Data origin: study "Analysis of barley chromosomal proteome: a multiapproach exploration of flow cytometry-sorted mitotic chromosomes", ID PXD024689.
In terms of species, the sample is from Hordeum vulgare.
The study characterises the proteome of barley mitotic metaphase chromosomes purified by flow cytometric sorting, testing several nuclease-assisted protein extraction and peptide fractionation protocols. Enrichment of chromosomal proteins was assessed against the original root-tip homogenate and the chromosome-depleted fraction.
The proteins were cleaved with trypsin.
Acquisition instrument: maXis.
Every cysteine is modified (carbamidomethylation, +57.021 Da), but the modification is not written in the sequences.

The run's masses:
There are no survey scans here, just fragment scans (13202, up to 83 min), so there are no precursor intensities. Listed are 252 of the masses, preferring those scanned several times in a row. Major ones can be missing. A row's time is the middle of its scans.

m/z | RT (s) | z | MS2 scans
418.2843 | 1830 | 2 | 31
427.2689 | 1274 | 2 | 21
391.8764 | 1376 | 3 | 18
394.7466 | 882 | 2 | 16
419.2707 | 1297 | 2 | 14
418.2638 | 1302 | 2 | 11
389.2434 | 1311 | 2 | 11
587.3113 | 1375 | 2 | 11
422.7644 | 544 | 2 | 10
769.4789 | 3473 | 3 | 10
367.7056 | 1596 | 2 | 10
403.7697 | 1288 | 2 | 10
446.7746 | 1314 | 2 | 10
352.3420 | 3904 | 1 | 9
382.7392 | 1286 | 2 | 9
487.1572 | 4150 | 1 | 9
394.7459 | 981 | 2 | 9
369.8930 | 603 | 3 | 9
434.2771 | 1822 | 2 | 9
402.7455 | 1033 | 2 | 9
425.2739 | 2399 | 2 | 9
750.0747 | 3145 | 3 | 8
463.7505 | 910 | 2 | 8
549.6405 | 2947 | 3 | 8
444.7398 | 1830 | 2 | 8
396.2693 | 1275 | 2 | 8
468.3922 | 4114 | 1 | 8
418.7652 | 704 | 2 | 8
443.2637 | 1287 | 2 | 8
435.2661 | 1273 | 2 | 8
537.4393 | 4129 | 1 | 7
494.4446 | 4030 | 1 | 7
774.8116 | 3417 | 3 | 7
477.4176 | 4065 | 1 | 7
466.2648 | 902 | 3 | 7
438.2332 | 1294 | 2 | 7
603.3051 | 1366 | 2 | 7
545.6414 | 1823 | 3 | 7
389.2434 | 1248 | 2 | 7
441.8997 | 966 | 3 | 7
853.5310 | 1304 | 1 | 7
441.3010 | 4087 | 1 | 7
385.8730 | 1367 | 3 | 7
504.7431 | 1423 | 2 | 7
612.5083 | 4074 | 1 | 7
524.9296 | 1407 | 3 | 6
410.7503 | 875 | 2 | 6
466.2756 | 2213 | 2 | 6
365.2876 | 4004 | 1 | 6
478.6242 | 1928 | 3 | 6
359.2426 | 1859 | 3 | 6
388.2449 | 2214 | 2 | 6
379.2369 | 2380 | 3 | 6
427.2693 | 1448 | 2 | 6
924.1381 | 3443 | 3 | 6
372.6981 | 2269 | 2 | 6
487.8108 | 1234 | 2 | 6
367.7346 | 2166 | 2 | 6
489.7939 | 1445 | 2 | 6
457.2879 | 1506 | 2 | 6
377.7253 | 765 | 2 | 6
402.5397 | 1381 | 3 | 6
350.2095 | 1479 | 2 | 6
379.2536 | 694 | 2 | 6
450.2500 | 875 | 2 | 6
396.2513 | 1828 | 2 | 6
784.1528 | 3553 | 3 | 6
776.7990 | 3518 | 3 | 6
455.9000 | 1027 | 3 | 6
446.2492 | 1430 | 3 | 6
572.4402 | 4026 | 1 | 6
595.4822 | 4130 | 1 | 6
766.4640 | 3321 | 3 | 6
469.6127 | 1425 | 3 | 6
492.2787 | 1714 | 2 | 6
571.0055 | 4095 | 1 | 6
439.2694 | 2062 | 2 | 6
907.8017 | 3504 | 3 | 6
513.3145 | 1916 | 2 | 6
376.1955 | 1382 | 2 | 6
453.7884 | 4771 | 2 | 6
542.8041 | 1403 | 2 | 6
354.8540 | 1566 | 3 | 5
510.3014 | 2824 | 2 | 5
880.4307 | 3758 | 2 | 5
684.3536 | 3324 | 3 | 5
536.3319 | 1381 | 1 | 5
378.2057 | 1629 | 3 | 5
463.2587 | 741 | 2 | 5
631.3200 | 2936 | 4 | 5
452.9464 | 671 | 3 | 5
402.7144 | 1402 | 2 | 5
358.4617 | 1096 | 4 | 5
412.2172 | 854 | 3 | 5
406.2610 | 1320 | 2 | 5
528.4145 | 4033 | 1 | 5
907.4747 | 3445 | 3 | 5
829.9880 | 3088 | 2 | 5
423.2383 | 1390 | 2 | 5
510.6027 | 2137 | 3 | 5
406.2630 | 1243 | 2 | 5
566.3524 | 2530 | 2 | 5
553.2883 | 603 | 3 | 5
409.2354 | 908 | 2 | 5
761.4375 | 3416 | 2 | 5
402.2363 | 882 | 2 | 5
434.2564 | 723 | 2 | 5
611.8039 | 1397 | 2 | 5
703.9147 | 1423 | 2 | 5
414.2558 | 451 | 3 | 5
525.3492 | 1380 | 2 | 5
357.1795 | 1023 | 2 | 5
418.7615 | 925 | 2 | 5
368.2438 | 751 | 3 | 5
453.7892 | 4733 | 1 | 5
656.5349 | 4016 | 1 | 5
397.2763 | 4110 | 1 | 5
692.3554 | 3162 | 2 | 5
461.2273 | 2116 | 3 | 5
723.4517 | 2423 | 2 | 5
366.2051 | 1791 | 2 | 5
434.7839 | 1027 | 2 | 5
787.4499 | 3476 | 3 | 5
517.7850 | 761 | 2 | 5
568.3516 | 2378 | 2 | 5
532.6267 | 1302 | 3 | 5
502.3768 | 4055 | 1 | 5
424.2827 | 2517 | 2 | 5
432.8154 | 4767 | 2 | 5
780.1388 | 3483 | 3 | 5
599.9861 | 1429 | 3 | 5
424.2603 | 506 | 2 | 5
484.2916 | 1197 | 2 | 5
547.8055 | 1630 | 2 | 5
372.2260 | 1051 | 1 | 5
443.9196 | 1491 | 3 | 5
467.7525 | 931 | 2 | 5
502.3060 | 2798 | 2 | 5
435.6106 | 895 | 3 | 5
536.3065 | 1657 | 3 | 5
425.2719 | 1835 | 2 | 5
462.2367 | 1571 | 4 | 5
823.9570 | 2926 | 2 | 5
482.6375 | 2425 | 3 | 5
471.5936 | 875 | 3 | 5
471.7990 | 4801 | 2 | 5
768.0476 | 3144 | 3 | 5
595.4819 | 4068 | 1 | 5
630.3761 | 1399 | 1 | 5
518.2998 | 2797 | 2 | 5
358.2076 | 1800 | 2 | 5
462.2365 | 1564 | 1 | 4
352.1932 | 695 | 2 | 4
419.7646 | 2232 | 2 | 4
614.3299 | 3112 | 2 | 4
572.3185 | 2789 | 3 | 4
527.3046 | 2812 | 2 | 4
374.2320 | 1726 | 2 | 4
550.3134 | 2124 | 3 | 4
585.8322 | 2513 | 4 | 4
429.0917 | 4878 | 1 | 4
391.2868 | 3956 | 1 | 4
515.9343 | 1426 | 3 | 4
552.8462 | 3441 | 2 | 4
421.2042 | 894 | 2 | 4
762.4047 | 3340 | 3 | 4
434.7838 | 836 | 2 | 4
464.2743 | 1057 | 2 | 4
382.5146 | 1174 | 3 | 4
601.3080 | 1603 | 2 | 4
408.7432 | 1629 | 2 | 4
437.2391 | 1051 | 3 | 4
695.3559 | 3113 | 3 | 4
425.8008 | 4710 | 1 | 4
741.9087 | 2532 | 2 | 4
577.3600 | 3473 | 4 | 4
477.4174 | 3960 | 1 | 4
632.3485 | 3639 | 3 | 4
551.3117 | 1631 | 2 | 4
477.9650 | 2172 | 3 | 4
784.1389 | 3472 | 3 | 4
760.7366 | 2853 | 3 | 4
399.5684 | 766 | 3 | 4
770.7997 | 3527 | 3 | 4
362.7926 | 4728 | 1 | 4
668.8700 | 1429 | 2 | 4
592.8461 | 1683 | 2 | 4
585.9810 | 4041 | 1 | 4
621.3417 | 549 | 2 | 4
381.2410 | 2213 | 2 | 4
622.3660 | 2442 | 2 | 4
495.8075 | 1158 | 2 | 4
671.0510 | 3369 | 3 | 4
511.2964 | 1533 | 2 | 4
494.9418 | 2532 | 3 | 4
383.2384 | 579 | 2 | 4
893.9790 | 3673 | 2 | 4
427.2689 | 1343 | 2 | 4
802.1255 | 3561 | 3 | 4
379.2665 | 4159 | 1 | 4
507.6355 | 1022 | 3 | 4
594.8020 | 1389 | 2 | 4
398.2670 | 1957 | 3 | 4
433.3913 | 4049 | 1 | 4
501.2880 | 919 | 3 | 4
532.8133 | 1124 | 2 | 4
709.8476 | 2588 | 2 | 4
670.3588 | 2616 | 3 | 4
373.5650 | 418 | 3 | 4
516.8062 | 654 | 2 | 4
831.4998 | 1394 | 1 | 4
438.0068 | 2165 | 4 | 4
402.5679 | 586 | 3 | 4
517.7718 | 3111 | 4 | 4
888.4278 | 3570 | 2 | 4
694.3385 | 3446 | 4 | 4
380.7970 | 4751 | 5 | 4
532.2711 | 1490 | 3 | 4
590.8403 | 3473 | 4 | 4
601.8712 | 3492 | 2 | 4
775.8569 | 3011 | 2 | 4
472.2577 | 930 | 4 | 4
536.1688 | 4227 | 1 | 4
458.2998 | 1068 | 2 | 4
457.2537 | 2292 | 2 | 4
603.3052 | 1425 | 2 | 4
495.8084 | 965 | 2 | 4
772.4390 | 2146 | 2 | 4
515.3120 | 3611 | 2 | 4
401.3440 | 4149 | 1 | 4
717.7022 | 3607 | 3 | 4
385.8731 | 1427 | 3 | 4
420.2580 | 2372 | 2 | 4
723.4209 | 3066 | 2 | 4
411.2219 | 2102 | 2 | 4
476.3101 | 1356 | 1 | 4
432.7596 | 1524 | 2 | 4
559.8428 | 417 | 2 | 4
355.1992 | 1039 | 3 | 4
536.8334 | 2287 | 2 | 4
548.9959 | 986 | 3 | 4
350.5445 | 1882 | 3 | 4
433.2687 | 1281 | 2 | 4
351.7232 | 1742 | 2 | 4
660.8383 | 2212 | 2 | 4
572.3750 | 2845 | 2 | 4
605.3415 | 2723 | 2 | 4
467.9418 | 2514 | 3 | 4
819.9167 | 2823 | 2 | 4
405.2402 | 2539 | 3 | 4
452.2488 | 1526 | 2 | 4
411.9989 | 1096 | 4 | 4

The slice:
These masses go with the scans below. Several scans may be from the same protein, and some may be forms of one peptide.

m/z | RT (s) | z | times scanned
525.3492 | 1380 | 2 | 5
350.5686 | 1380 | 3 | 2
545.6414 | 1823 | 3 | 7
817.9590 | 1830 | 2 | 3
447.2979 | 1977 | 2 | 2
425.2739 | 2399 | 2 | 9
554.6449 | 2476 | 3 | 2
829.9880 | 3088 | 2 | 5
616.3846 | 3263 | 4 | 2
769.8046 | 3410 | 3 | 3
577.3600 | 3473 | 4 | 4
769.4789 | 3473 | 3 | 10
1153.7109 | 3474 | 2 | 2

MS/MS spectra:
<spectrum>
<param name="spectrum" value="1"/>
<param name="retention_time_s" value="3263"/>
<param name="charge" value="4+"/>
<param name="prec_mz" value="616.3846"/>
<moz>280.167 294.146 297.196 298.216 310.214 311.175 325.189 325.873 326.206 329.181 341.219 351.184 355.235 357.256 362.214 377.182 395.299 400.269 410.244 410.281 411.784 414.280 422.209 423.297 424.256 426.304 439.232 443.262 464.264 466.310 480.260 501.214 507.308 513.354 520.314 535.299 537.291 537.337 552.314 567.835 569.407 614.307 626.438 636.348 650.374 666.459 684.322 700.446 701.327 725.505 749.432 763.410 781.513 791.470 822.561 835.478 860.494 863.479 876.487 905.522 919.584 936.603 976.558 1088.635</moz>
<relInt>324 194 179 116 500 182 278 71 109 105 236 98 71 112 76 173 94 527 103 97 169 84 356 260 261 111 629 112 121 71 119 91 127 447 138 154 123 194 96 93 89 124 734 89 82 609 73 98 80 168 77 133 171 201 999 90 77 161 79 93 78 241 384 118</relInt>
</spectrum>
Match: LLAGVTIAHGGVLPNINPVLLPKR, 90%
From: Histone H2A (LOC123413589, A0A8I6YSV9)
Ions assigned: y3 400.27 | y4 513.35 | y5 626.44 | y6 725.51 | y7 822.56 | y7++ 411.78 | y8 936.60 | b3 298.22 | b4 355.24 | y8-NH3 919.58 | b6-H2O 537.34 | int(VLP) 310.21 | int(NPV) 311.18 | int(LPN) 325.19 | int(AGVT) 329.18 | int(LAGV) 341.22 | int(PVLL) 423.30 | int(VLPN) 424.26 | int(PNIN) 439.23

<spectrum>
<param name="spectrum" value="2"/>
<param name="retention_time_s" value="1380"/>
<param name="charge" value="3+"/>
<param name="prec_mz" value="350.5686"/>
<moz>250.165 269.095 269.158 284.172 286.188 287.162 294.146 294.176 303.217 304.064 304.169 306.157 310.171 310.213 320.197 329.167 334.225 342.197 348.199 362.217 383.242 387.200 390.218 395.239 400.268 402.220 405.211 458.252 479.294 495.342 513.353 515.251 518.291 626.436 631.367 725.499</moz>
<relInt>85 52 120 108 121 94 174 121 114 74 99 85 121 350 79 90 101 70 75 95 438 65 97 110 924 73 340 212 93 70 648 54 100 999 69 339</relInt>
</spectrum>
Compared with scan 1, the neutral mass is about 1412.83 Da lighter. The peaks in common include that scan's y3, y4, y5 and y6.
Match: INPVLLPKR, 99%
From: Histone H2A (LOC123413589, A0A8I6YSV9)
Ions assigned: y2 303.22 | y3 400.27 | y4 513.35 | y5 626.44 | y6 725.50 | y2-NH3 286.19 | y3-NH3 383.24 | y4-H2O 495.34 | int(PVL) 310.21

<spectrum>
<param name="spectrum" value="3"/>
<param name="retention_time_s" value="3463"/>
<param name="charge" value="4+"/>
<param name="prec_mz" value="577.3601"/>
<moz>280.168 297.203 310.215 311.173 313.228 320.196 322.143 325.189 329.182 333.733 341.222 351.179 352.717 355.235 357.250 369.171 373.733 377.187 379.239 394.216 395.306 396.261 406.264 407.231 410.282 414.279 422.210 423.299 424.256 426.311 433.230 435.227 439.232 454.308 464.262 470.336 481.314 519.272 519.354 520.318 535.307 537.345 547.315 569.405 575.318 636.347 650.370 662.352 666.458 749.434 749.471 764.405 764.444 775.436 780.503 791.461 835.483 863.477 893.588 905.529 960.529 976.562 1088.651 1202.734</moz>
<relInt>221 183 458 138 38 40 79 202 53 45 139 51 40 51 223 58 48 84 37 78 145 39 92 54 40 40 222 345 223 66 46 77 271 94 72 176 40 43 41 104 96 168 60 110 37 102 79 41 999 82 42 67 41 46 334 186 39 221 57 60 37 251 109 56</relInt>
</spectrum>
Match: LLAGVTIAHGGVLPNINPVLLPK, 45%; LLAGVTIAHGGVIPNINPVLLPK, 45%
The I/L forms fit the peaks equally well.
From: Histone H2A (LOC123413589, A0A8I6YSV9)
Ions assigned, assuming the first: y3 357.25 | y4 470.34 | y5 569.41 | y6 666.46 | y6++ 333.73 | y7 780.50 | y8 893.59 | b4 355.24 | b5 454.31 | b13 1202.73 | y22-NH3++ 1088.65 | b6-H2O 537.35 | a5 426.31 | int(VLP) 310.22 | int(NPV) 311.17 | int(LPN) 325.19 | int(AGVT) 329.18 | int(LAGV) 341.22 | int(HGGV) 351.18 | int(PVLL) 423.30 | int(VLPN) 424.26 | int(PNIN) 439.23

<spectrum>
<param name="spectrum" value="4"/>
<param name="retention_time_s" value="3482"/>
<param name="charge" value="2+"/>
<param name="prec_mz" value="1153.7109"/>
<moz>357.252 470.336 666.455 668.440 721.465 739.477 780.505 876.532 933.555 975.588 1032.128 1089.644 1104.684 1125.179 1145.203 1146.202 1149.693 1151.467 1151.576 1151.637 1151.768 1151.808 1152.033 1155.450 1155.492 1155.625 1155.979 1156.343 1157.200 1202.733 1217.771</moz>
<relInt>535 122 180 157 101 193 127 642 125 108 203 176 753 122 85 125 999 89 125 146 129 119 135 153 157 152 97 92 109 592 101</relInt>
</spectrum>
Match: LLAGVTIAHGGVLPNINPVLLPK, 50%; LLAGVTIAHGGVIPNINPVLLPK, 50%
The I/L forms fit the peaks equally well.
From: Histone H2A (LOC123413589, A0A8I6YSV9)
Ions assigned, assuming the first: y3 357.25 | y4 470.34 | y6 666.46 | y7 780.51 | y10 1104.68 | y11 1217.77 | b7 668.44 | b8 739.48 | b9 876.53 | b10 933.56 | b12 1089.64 | b13 1202.73 | b20++ 975.59 | b21++ 1032.13 | b8-H2O 721.47 | p-NH3++ 1145.20

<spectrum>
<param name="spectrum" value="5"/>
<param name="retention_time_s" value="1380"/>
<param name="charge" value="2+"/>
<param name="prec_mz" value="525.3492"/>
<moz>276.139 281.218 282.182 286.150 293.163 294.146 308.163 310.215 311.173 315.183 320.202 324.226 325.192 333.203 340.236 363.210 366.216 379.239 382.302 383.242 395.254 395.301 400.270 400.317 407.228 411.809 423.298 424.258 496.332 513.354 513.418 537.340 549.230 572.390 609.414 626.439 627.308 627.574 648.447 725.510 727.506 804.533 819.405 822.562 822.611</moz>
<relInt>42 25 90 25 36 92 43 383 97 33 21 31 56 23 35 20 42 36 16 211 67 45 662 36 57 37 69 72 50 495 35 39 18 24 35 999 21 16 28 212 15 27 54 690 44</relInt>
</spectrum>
The same neutral mass as scan 2, at another charge and at about the same time. Shared peaks include that scan's y3, y4, y5 and y6.
Match: INPVLLPKR, 99%
From: Histone H2A (LOC123413589, A0A8I6YSV9)
Ions assigned: y3 400.27 | y4 513.35 | y5 626.44 | y6 725.51 | y7 822.56 | b3 325.19 | b4 424.26 | b5 537.34 | y3-NH3 383.24 | y4-NH3 496.33 | y5-NH3 609.41 | b3-NH3 308.16 | b4-NH3 407.23 | int(PVL) 310.22 | int(NPV) 311.17 | int(PVLL) 423.30 | int(PVLLPK) 648.45

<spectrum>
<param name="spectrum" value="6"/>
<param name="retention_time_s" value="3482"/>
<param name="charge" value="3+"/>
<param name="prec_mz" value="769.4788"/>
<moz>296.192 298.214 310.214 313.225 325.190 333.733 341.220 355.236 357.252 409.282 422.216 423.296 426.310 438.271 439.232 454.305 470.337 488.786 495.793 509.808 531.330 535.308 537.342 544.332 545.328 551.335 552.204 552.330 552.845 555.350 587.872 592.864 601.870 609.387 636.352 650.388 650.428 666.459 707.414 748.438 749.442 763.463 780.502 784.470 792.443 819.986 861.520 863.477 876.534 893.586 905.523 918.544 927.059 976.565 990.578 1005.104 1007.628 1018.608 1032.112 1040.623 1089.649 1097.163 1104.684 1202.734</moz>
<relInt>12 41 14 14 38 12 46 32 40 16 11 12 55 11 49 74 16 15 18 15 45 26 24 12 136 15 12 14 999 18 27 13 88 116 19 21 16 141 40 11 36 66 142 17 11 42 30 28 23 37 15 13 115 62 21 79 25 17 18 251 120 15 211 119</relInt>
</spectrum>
Match: LLAGVTIAHGGVLPNINPVLLPK, 50%; LLAGVTIAHGGVIPNINPVLLPK, 50%
The I/L forms fit the peaks equally well.
From: Histone H2A (LOC123413589, A0A8I6YSV9)
Ions assigned, assuming the first: y3 357.25 | y4 470.34 | y6 666.46 | y6++ 333.73 | y7 780.50 | y8 893.59 | y9 1007.63 | y10 1104.68 | y10++ 552.85 | y11++ 609.39 | y15++ 784.47 | y16++ 819.99 | y18++ 927.06 | y20++ 1005.10 | y21++ 1040.62 | y22++ 1097.16 | b3 298.21 | b4 355.24 | b5 454.31 | b6 555.35 | b9 876.53 | b11 990.58 | b11++ 495.79 | b12 1089.65 | b12++ 545.33 | b13 1202.73 | b13++ 601.87 | b15++ 707.41 | y10-NH3++ 544.33 | y18-NH3++ 918.54 | b6-H2O 537.34 | b7-H2O 650.43 | b13-H2O++ 592.86 | a5 426.31 | p-H2O+++ 763.46 | int(VLP) 310.21 | int(LPN) 325.19 | int(LAGV) 341.22 | int(PVLL) 423.30 | int(LPNI) 438.27 | int(PNIN) 439.23

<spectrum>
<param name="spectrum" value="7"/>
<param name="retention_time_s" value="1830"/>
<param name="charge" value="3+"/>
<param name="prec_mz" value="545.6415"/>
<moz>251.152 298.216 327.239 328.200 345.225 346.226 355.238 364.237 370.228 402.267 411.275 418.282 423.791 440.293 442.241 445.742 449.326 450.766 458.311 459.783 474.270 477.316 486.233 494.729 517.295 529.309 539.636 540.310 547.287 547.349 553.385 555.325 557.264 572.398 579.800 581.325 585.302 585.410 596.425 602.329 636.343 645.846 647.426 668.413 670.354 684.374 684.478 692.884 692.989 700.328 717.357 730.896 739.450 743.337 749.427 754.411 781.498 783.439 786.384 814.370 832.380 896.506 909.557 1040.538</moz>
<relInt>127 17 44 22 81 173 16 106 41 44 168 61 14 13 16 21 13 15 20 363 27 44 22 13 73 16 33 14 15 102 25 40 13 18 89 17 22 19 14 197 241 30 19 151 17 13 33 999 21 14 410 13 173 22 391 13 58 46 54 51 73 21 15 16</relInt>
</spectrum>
Match: HLLLAVRN(+0.98)DQELGR, 99%
From: Histone H2A (LOC123413589, A0A8I6YSV9)
Ions assigned: y3 345.23 | y4 474.27 | y5 602.33 | y6 717.36 | y7 832.38 | y10++ 579.80 | y11++ 636.34 | y12++ 692.88 | y13++ 749.43 | b2 251.15 | b3 364.24 | b4 477.32 | b6 647.43 | b7++ 402.27 | b8++ 459.78 | b9++ 517.30 | b10++ 581.33 | b11++ 645.85 | b13++ 730.90 | y3-NH3 328.20 | y5-NH3 585.30 | y6-NH3 700.33 | y7-H2O 814.37 | y8-NH3++ 486.23 | y12-NH3++ 684.37 | b3-H2O 346.23 | a4 449.33 | p-H2O+++ 539.64 | int(LLA) 298.22 | int(AVRN(+0.98)) 442.24

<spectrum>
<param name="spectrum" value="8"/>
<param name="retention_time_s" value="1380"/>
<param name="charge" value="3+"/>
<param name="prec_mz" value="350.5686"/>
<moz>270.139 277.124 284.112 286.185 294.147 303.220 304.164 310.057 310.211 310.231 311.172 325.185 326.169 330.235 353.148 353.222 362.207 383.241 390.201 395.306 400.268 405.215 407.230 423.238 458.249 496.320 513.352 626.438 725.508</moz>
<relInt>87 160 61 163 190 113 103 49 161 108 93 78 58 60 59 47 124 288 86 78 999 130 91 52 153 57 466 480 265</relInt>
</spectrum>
The same precursor as scan 2 and at about the same time. Recurring here: that scan's y2, y3, y4, y5 and y6.
Match: INPVLLPKR, 99%
From: Histone H2A (LOC123413589, A0A8I6YSV9)
Ions assigned: y2 303.22 | y3 400.27 | y4 513.35 | y5 626.44 | y6 725.51 | b3 325.19 | y2-NH3 286.19 | y3-NH3 383.24 | y4-NH3 496.32 | b4-NH3 407.23 | int(NPV) 311.17

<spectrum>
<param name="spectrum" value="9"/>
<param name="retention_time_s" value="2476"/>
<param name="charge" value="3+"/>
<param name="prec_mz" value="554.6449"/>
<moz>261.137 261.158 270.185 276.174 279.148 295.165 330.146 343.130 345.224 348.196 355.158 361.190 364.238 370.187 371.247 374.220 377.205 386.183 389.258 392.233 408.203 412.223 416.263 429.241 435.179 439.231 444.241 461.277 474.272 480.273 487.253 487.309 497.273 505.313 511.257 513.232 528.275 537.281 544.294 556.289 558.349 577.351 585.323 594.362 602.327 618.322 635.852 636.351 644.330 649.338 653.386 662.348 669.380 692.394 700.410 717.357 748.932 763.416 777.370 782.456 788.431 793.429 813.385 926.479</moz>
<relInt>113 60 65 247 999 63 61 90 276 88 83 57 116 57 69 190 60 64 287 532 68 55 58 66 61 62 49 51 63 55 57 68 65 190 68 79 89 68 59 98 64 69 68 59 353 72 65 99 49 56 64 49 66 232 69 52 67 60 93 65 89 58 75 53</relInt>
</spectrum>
Relative to scan 7, this peptide measures about 27.01 Da heavier. Recurring here: scan 7's y3, y4, y5 and y6.
Match: (+27.99)-HLLLAVRNDQELGR, 85%
From: Histone H2A (LOC123413589, A0A8I6YSV9)
Ions assigned: y3 345.22 | y4 474.27 | y5 602.33 | y6 717.36 | y11++ 635.85 | y12++ 692.39 | y13++ 748.93 | b2 279.15 | b3 392.23 | b4 505.31 | b7++ 416.26 | y7-H2O 813.39 | b2-H2O 261.14 | b3-H2O 374.22 | b4-H2O 487.31 | b5-H2O 558.35 | a3 364.24 | int(RND) 386.18 | y11++ isotope 636.35

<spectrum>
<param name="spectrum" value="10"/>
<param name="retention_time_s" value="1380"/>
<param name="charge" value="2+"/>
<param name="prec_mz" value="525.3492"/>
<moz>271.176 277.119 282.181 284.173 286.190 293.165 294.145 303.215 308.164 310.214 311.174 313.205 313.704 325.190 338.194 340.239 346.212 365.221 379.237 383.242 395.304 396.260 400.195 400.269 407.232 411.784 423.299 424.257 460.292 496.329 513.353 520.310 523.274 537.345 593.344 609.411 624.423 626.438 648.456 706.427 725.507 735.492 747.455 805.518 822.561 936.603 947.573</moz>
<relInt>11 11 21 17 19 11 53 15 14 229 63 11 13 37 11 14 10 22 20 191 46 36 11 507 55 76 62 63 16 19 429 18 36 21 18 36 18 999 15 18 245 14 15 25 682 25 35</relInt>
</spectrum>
Same precursor as scan 5 and at about the same time. Shared peaks include scan 5's b3, b4, b5, y3, y4, y5, y6 and y7.
Match: INPVLLPKR, 99%
From: Histone H2A (LOC123413589, A0A8I6YSV9)
Ions assigned: y2 303.22 | y3 400.27 | y4 513.35 | y5 626.44 | y6 725.51 | y7 822.56 | y7++ 411.78 | y8 936.60 | b3 325.19 | b4 424.26 | b5 537.35 | y2-NH3 286.19 | y3-NH3 383.24 | y4-NH3 496.33 | y5-NH3 609.41 | y8-NH3++ 460.29 | b3-NH3 308.16 | b4-NH3 407.23 | b5-NH3 520.31 | a4 396.26 | int(PVL) 310.21 | int(NPV) 311.17 | int(PVLL) 423.30

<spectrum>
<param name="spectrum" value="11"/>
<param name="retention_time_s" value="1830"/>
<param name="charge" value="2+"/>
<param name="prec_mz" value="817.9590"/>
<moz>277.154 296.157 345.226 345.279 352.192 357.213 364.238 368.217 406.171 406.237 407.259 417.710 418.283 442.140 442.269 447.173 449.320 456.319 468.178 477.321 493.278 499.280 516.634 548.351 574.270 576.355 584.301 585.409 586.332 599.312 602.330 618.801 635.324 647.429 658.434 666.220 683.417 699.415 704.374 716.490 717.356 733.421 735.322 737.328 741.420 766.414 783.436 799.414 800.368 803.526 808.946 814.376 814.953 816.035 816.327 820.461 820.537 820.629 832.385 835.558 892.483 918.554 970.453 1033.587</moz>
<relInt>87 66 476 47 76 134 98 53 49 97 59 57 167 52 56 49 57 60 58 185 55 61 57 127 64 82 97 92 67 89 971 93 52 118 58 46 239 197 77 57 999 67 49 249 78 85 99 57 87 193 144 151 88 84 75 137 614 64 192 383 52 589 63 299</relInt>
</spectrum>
The same neutral mass as scan 7, at another charge and at about the same time. Recurring here: that scan's b3, b4, b6, y3, y5, y6 and y7.
Match: HLLLAVRN(+0.98)DQELGR, 99%
From: Histone H2A (LOC123413589, A0A8I6YSV9)
Ions assigned: y3 345.23 | y5 602.33 | y6 717.36 | y7 832.39 | b3 364.24 | b4 477.32 | b5 548.35 | b6 647.43 | b7 803.53 | b8 918.55 | b9 1033.59 | y7-H2O 814.38 | p-H2O++ 808.95

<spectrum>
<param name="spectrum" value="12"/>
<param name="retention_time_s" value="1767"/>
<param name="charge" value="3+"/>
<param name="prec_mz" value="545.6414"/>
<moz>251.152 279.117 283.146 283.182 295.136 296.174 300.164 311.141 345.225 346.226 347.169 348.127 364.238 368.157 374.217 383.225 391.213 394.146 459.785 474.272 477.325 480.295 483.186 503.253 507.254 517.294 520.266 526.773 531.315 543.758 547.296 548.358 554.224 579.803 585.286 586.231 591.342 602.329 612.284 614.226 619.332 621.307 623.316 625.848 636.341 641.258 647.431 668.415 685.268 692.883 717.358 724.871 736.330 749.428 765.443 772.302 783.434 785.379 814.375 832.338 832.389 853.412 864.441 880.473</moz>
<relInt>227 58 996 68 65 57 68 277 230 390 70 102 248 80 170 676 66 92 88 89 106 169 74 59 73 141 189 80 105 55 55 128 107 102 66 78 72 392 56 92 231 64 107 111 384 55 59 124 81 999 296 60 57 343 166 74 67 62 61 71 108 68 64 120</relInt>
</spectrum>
The same precursor as scan 7. Shared peaks include scan 7's y4, y5, y6, y7, y10++, y11++, y12++ and y13++.
Match: HLLLAVRN(+0.98)DQELGR, 99%
From: Histone H2A (LOC123413589, A0A8I6YSV9)
Ions assigned: y3 345.23 | y4 474.27 | y5 602.33 | y6 717.36 | y7 832.39 | y10++ 579.80 | y11++ 636.34 | y12++ 692.88 | y13++ 749.43 | b2 251.15 | b3 364.24 | b4 477.33 | b5 548.36 | b6 647.43 | b8++ 459.79 | b9++ 517.29 | y7-H2O 814.38 | b3-H2O 346.23

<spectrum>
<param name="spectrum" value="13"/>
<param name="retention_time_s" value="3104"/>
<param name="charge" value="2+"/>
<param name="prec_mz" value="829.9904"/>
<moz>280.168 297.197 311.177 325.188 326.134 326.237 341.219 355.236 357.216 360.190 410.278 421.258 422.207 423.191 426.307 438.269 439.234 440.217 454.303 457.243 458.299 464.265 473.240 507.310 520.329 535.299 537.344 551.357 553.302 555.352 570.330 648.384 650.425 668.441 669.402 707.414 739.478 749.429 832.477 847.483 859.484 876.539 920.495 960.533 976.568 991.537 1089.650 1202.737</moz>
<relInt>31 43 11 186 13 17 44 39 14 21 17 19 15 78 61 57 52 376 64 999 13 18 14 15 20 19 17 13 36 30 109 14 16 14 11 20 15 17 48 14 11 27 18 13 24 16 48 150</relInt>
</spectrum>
Match: LLAGVTIAHGGVIPNIN, 70%; LLAGVTIAHGGVLPNIN, 30%
The I/L forms fit the peaks equally well.
From: Histone H2A (LOC123413589, A0A8I6YSV9)
Ions assigned, assuming the first: y3 360.19 | y4 457.24 | y5 570.33 | y6 669.40 | y9 920.50 | y10 991.54 | b4 355.24 | b5 454.30 | b6 555.35 | b7 668.44 | b8 739.48 | b9 876.54 | b12 1089.65 | b13 1202.74 | b15++ 707.41 | y4-H2O 439.23 | y4-NH3 440.22 | y5-NH3 553.30 | b6-H2O 537.34 | b7-H2O 650.43 | a5 426.31 | int(IPN) 325.19 | int(LAGV) 341.22

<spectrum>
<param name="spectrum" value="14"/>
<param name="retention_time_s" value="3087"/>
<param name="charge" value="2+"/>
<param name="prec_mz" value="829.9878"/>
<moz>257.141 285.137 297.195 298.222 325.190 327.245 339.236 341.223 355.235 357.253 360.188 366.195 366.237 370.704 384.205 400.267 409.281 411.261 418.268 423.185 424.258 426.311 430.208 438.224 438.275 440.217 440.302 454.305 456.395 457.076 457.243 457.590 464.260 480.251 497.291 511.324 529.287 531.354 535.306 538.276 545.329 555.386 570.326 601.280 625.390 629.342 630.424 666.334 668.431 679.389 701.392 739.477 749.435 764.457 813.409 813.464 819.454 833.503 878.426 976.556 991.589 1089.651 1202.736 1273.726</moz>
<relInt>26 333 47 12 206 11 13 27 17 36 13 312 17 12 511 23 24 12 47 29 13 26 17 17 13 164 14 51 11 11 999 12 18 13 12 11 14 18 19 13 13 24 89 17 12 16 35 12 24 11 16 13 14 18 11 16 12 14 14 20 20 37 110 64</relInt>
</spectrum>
Match: LLAGVTIAHGGVIPNIN, 55%; LLAGVTIAHGGVLPNIN, 25%
The I/L forms fit the peaks equally well.
From: Histone H2A (LOC123413589, A0A8I6YSV9), if the peptide is right
Ions assigned, assuming the first: y3 360.19 | y4 457.24 | y5 570.33 | b4 355.24 | b5 454.31 | b7 668.43 | b8 739.48 | b12 1089.65 | b12++ 545.33 | b13 1202.74 | y4-NH3 440.22 | a5 426.31 | int(IPN) 325.19 | int(LAGV) 341.22 | int(VIPN) 424.26 | int(IPNI) 438.28

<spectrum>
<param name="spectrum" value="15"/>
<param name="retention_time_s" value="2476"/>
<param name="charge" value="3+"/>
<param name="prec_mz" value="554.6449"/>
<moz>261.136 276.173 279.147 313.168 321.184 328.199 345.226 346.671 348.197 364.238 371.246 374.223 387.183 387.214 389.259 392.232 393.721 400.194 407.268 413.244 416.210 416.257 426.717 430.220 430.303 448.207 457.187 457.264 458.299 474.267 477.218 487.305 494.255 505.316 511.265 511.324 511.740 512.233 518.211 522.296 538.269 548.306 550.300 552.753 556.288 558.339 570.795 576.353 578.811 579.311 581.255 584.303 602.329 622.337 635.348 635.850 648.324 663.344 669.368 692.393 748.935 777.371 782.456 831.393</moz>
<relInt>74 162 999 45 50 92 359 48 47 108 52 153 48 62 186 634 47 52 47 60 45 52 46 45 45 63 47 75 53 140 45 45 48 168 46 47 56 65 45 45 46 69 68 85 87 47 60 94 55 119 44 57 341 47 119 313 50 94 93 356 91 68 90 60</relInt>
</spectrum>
Same precursor as scan 9 and at about the same time. Shared peaks include that scan's b3, b4, y3, y4, y5, y11++, y12++ and y13++.
Match: (+27.99)-HLLLAVRNDQELGR, 85%
From: Histone H2A (LOC123413589, A0A8I6YSV9)
Ions assigned: y3 345.23 | y4 474.27 | y5 602.33 | y7 831.39 | y7++ 416.21 | y8++ 494.26 | y10++ 579.31 | y11++ 635.85 | y12++ 692.39 | y13++ 748.94 | b2 279.15 | b3 392.23 | b4 505.32 | b5 576.35 | y3-NH3 328.20 | y10-NH3++ 570.80 | b2-H2O 261.14 | b3-H2O 374.22 | b4-H2O 487.31 | b5-H2O 558.34 | a3 364.24

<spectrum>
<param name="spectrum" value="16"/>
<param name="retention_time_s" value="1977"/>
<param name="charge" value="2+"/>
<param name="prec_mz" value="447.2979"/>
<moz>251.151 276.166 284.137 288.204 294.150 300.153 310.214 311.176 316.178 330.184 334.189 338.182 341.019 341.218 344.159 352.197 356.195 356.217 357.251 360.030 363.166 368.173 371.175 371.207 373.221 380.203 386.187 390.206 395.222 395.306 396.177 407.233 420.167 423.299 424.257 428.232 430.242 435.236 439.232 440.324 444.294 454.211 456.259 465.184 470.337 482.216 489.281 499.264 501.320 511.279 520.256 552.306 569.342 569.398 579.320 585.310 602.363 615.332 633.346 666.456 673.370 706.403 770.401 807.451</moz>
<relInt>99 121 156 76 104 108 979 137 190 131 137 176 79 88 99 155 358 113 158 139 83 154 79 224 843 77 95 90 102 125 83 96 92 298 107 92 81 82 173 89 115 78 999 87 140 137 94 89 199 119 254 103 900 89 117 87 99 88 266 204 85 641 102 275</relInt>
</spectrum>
Compared with scan 5, the neutral mass is about 156.10 Da lighter. The peaks in common include that scan's b4. Moved by the same mass: that scan's y4 to 357.25 (y3 here), y5 to 470.34 (y4 here), y6 to 569.40 (y5 here), y7 to 666.46 (y6 here).
Match: INPVLLPK, 90%
From: Histone H2A (LOC123413589, A0A8I6YSV9)
Ions assigned: y3 357.25 | y4 470.34 | y5 569.40 | y6 666.46 | b4 424.26 | b4-NH3 407.23

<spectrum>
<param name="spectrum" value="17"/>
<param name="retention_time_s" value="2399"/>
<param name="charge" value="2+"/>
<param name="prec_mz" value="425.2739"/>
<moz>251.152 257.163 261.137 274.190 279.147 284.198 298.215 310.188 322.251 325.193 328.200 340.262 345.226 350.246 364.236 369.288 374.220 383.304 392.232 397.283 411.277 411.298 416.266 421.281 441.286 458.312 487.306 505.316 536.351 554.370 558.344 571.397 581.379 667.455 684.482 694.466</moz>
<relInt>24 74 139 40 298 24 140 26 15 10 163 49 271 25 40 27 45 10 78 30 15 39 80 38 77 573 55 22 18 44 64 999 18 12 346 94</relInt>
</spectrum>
Against scan 9, this peptide measures about 812.38 Da lighter. Shared peaks include that scan's b2, b3 and b4.
Match: (+27.99)-HLLLAVR, 90%
From: Histone H2A (LOC123413589, A0A8I6YSV9)
Ions assigned: y2 274.19 | y3 345.23 | y4 458.31 | y5 571.40 | y6 684.48 | b2 279.15 | b3 392.23 | b4 505.32 | y2-NH3 257.16 | y3-NH3 328.20 | y4-NH3 441.29 | y5-NH3 554.37 | y6-NH3 667.46 | b2-H2O 261.14 | b3-H2O 374.22 | b4-H2O 487.31 | b5-H2O 558.34 | a2 251.15 | a3 364.24 | p-H2O++ 416.27 | int(LAV) 284.20 | int(LLA) 298.22 | int(LLL) 340.26 | int(LLAV) 397.28 | int(LLLA) 411.30

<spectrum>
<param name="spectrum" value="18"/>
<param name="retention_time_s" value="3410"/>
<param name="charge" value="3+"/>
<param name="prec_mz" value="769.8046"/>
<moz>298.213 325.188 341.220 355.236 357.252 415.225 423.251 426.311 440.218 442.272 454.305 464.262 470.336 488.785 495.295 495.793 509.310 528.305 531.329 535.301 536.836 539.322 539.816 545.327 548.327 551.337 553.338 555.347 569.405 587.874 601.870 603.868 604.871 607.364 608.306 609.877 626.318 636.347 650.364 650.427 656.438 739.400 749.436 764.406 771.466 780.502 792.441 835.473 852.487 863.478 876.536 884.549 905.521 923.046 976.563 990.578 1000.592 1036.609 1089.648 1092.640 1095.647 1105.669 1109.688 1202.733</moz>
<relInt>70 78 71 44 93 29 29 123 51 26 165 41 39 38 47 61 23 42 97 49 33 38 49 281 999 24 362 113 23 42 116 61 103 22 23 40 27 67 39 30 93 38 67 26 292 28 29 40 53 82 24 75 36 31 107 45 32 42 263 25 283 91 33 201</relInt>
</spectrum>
Relative to scan 16, this peptide measures about 1413.81 Da heavier. Shared peaks include scan 16's y3, y4 and y5.
Match: LLAGVTIAHGGVIPN(+0.98)INPVLLPK, 65%; LLAGVTIAHGGVLPN(+0.98)INPVLLPK, 30%
The I/L forms fit the peaks equally well.
From: Histone H2A (LOC123413589, A0A8I6YSV9)
Ions assigned, assuming the first: y3 357.25 | y4 470.34 | y5 569.41 | y7 780.50 | y10 1105.67 | y10++ 553.34 | y11++ 609.88 | b3 298.21 | b4 355.24 | b5 454.31 | b6 555.35 | b9 876.54 | b11 990.58 | b11++ 495.79 | b12 1089.65 | b12++ 545.33 | b13 1202.73 | b13++ 601.87 | b7-H2O 650.43 | a5 426.31 | int(INP) 325.19 | int(LAGV) 341.22 | int(PN(+0.98)IN) 440.22

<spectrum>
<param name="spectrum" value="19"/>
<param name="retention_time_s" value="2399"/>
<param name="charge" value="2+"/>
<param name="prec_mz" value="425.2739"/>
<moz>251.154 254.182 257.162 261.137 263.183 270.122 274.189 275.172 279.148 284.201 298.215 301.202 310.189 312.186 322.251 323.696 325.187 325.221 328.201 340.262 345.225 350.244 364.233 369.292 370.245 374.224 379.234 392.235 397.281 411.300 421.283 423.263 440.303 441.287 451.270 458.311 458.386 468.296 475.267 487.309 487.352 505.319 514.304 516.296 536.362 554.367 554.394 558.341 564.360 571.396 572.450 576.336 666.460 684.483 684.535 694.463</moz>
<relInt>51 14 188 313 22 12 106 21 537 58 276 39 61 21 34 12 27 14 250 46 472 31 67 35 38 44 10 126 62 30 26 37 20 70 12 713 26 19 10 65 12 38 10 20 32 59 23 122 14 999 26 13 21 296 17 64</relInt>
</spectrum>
The same precursor as scan 17 and at about the same time. Recurring here: scan 17's b2, b3, b4, y2, y3, y4, y5 and y6.
Match: (+27.99)-HLLLAVR, 90%
From: Histone H2A (LOC123413589, A0A8I6YSV9)
Ions assigned: y2 274.19 | y3 345.23 | y4 458.31 | y5 571.40 | y6 684.48 | b2 279.15 | b3 392.24 | b4 505.32 | y2-NH3 257.16 | y3-NH3 328.20 | y4-H2O 440.30 | y4-NH3 441.29 | y5-NH3 554.37 | b2-H2O 261.14 | b3-H2O 374.22 | b4-H2O 487.31 | b5-H2O 558.34 | a2 251.15 | a3 364.23 | int(LAV) 284.20 | int(LLA) 298.22 | int(LLL) 340.26 | int(LLAV) 397.28 | int(LLLA) 411.30

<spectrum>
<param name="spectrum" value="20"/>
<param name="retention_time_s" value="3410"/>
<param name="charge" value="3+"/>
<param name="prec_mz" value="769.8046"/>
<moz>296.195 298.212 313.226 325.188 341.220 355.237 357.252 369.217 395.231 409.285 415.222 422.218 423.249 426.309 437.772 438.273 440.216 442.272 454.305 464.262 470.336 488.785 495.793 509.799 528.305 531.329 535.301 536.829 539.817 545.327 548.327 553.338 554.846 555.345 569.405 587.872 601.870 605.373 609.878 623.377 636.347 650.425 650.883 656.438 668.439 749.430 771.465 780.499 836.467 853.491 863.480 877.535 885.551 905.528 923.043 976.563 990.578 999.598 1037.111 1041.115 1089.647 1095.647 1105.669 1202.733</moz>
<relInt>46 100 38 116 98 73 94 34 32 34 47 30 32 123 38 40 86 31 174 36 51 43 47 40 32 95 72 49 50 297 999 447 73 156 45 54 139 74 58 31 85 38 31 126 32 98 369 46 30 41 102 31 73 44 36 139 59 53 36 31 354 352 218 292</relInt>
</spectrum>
Relative to scan 16, this peptide measures about 1413.81 Da heavier. The peaks in common include that scan's y3, y4 and y5.
Match: LLAGVTIAHGGVIPN(+0.98)INPVLLPK, 65%; LLAGVTIAHGGVLPN(+0.98)INPVLLPK, 30%
The I/L forms fit the peaks equally well.
From: Histone H2A (LOC123413589, A0A8I6YSV9)
Ions assigned, assuming the first: y3 357.25 | y4 470.34 | y5 569.41 | y7 780.50 | y10 1105.67 | y10++ 553.34 | y11++ 609.88 | y21++ 1041.12 | b3 298.21 | b4 355.24 | b5 454.31 | b7 668.44 | b11 990.58 | b11++ 495.79 | b12 1089.65 | b12++ 545.33 | b13 1202.73 | b13++ 601.87 | b7-H2O 650.43 | a5 426.31 | int(INP) 325.19 | int(LAGV) 341.22 | int(PN(+0.98)IN) 440.22

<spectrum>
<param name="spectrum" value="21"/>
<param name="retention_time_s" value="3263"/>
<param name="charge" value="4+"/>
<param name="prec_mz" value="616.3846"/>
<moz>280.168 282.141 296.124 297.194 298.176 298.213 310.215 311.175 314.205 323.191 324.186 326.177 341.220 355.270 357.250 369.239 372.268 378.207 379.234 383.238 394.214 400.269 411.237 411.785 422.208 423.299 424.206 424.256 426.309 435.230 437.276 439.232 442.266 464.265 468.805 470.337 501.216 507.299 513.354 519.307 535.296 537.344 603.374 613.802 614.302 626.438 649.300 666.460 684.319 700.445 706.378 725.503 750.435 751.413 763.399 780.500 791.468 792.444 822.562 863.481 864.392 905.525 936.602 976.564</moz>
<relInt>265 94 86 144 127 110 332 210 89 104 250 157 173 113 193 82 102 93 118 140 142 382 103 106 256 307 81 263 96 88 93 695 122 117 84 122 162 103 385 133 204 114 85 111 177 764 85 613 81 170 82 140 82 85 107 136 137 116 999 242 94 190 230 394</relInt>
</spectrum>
The same precursor as scan 1 and at about the same time. The peaks in common include that scan's b3, y3, y4, y5, y6, y7, y7++ and y8.
Match: LLAGVTIAHGGVLPNINPVLLPKR, 90%
From: Histone H2A (LOC123413589, A0A8I6YSV9)
Ions assigned: y3 400.27 | y4 513.35 | y5 626.44 | y6 725.50 | y7 822.56 | y7++ 411.79 | y8 936.60 | y8++ 468.81 | b3 298.21 | y3-NH3 383.24 | b6-H2O 537.34 | int(VLP) 310.22 | int(NPV) 311.18 | int(LAGV) 341.22 | int(PVLL) 423.30 | int(VLPN) 424.26 | int(PNIN) 439.23

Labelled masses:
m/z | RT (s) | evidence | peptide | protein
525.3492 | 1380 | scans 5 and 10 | INPVLLPKR | Histone H2A (A0A8I6YSV9)
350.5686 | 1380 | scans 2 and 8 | INPVLLPKR | Histone H2A (A0A8I6YSV9)
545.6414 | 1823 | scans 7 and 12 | HLLLAVRN(+0.98)DQELGR | Histone H2A (A0A8I6YSV9)
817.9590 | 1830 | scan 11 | HLLLAVRN(+0.98)DQELGR | Histone H2A (A0A8I6YSV9)
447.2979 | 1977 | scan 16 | INPVLLPK | Histone H2A (A0A8I6YSV9)
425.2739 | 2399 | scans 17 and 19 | (+27.99)-HLLLAVR | Histone H2A (A0A8I6YSV9)
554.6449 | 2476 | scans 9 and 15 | (+27.99)-HLLLAVRNDQELGR | Histone H2A (A0A8I6YSV9)
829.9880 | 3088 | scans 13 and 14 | LLAGVTIAHGGVIPNIN (I or L uncertain) | Histone H2A (A0A8I6YSV9)
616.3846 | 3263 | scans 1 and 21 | LLAGVTIAHGGVLPNINPVLLPKR | Histone H2A (A0A8I6YSV9)
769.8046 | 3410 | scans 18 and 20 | LLAGVTIAHGGVIPN(+0.98)INPVLLPK (I or L uncertain) | Histone H2A (A0A8I6YSV9)
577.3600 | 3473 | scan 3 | LLAGVTIAHGGVLPNINPVLLPK (I or L uncertain) | Histone H2A (A0A8I6YSV9)
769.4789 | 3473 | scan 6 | LLAGVTIAHGGVLPNINPVLLPK (I or L uncertain) | Histone H2A (A0A8I6YSV9)
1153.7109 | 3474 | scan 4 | LLAGVTIAHGGVLPNINPVLLPK (I or L uncertain) | Histone H2A (A0A8I6YSV9)

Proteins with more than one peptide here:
- Scans 1, 2, 3, 4, 5, 6, 7, 8, 9, 10, 11, 12, 13, 15, 16, 17, 18, 19, 20 and 21: 8 peptides of Histone H2A (LOC123413589, A0A8I6YSV9). These scans cover residues 96-133 of its 159 residues. Scan 14 may belong here too.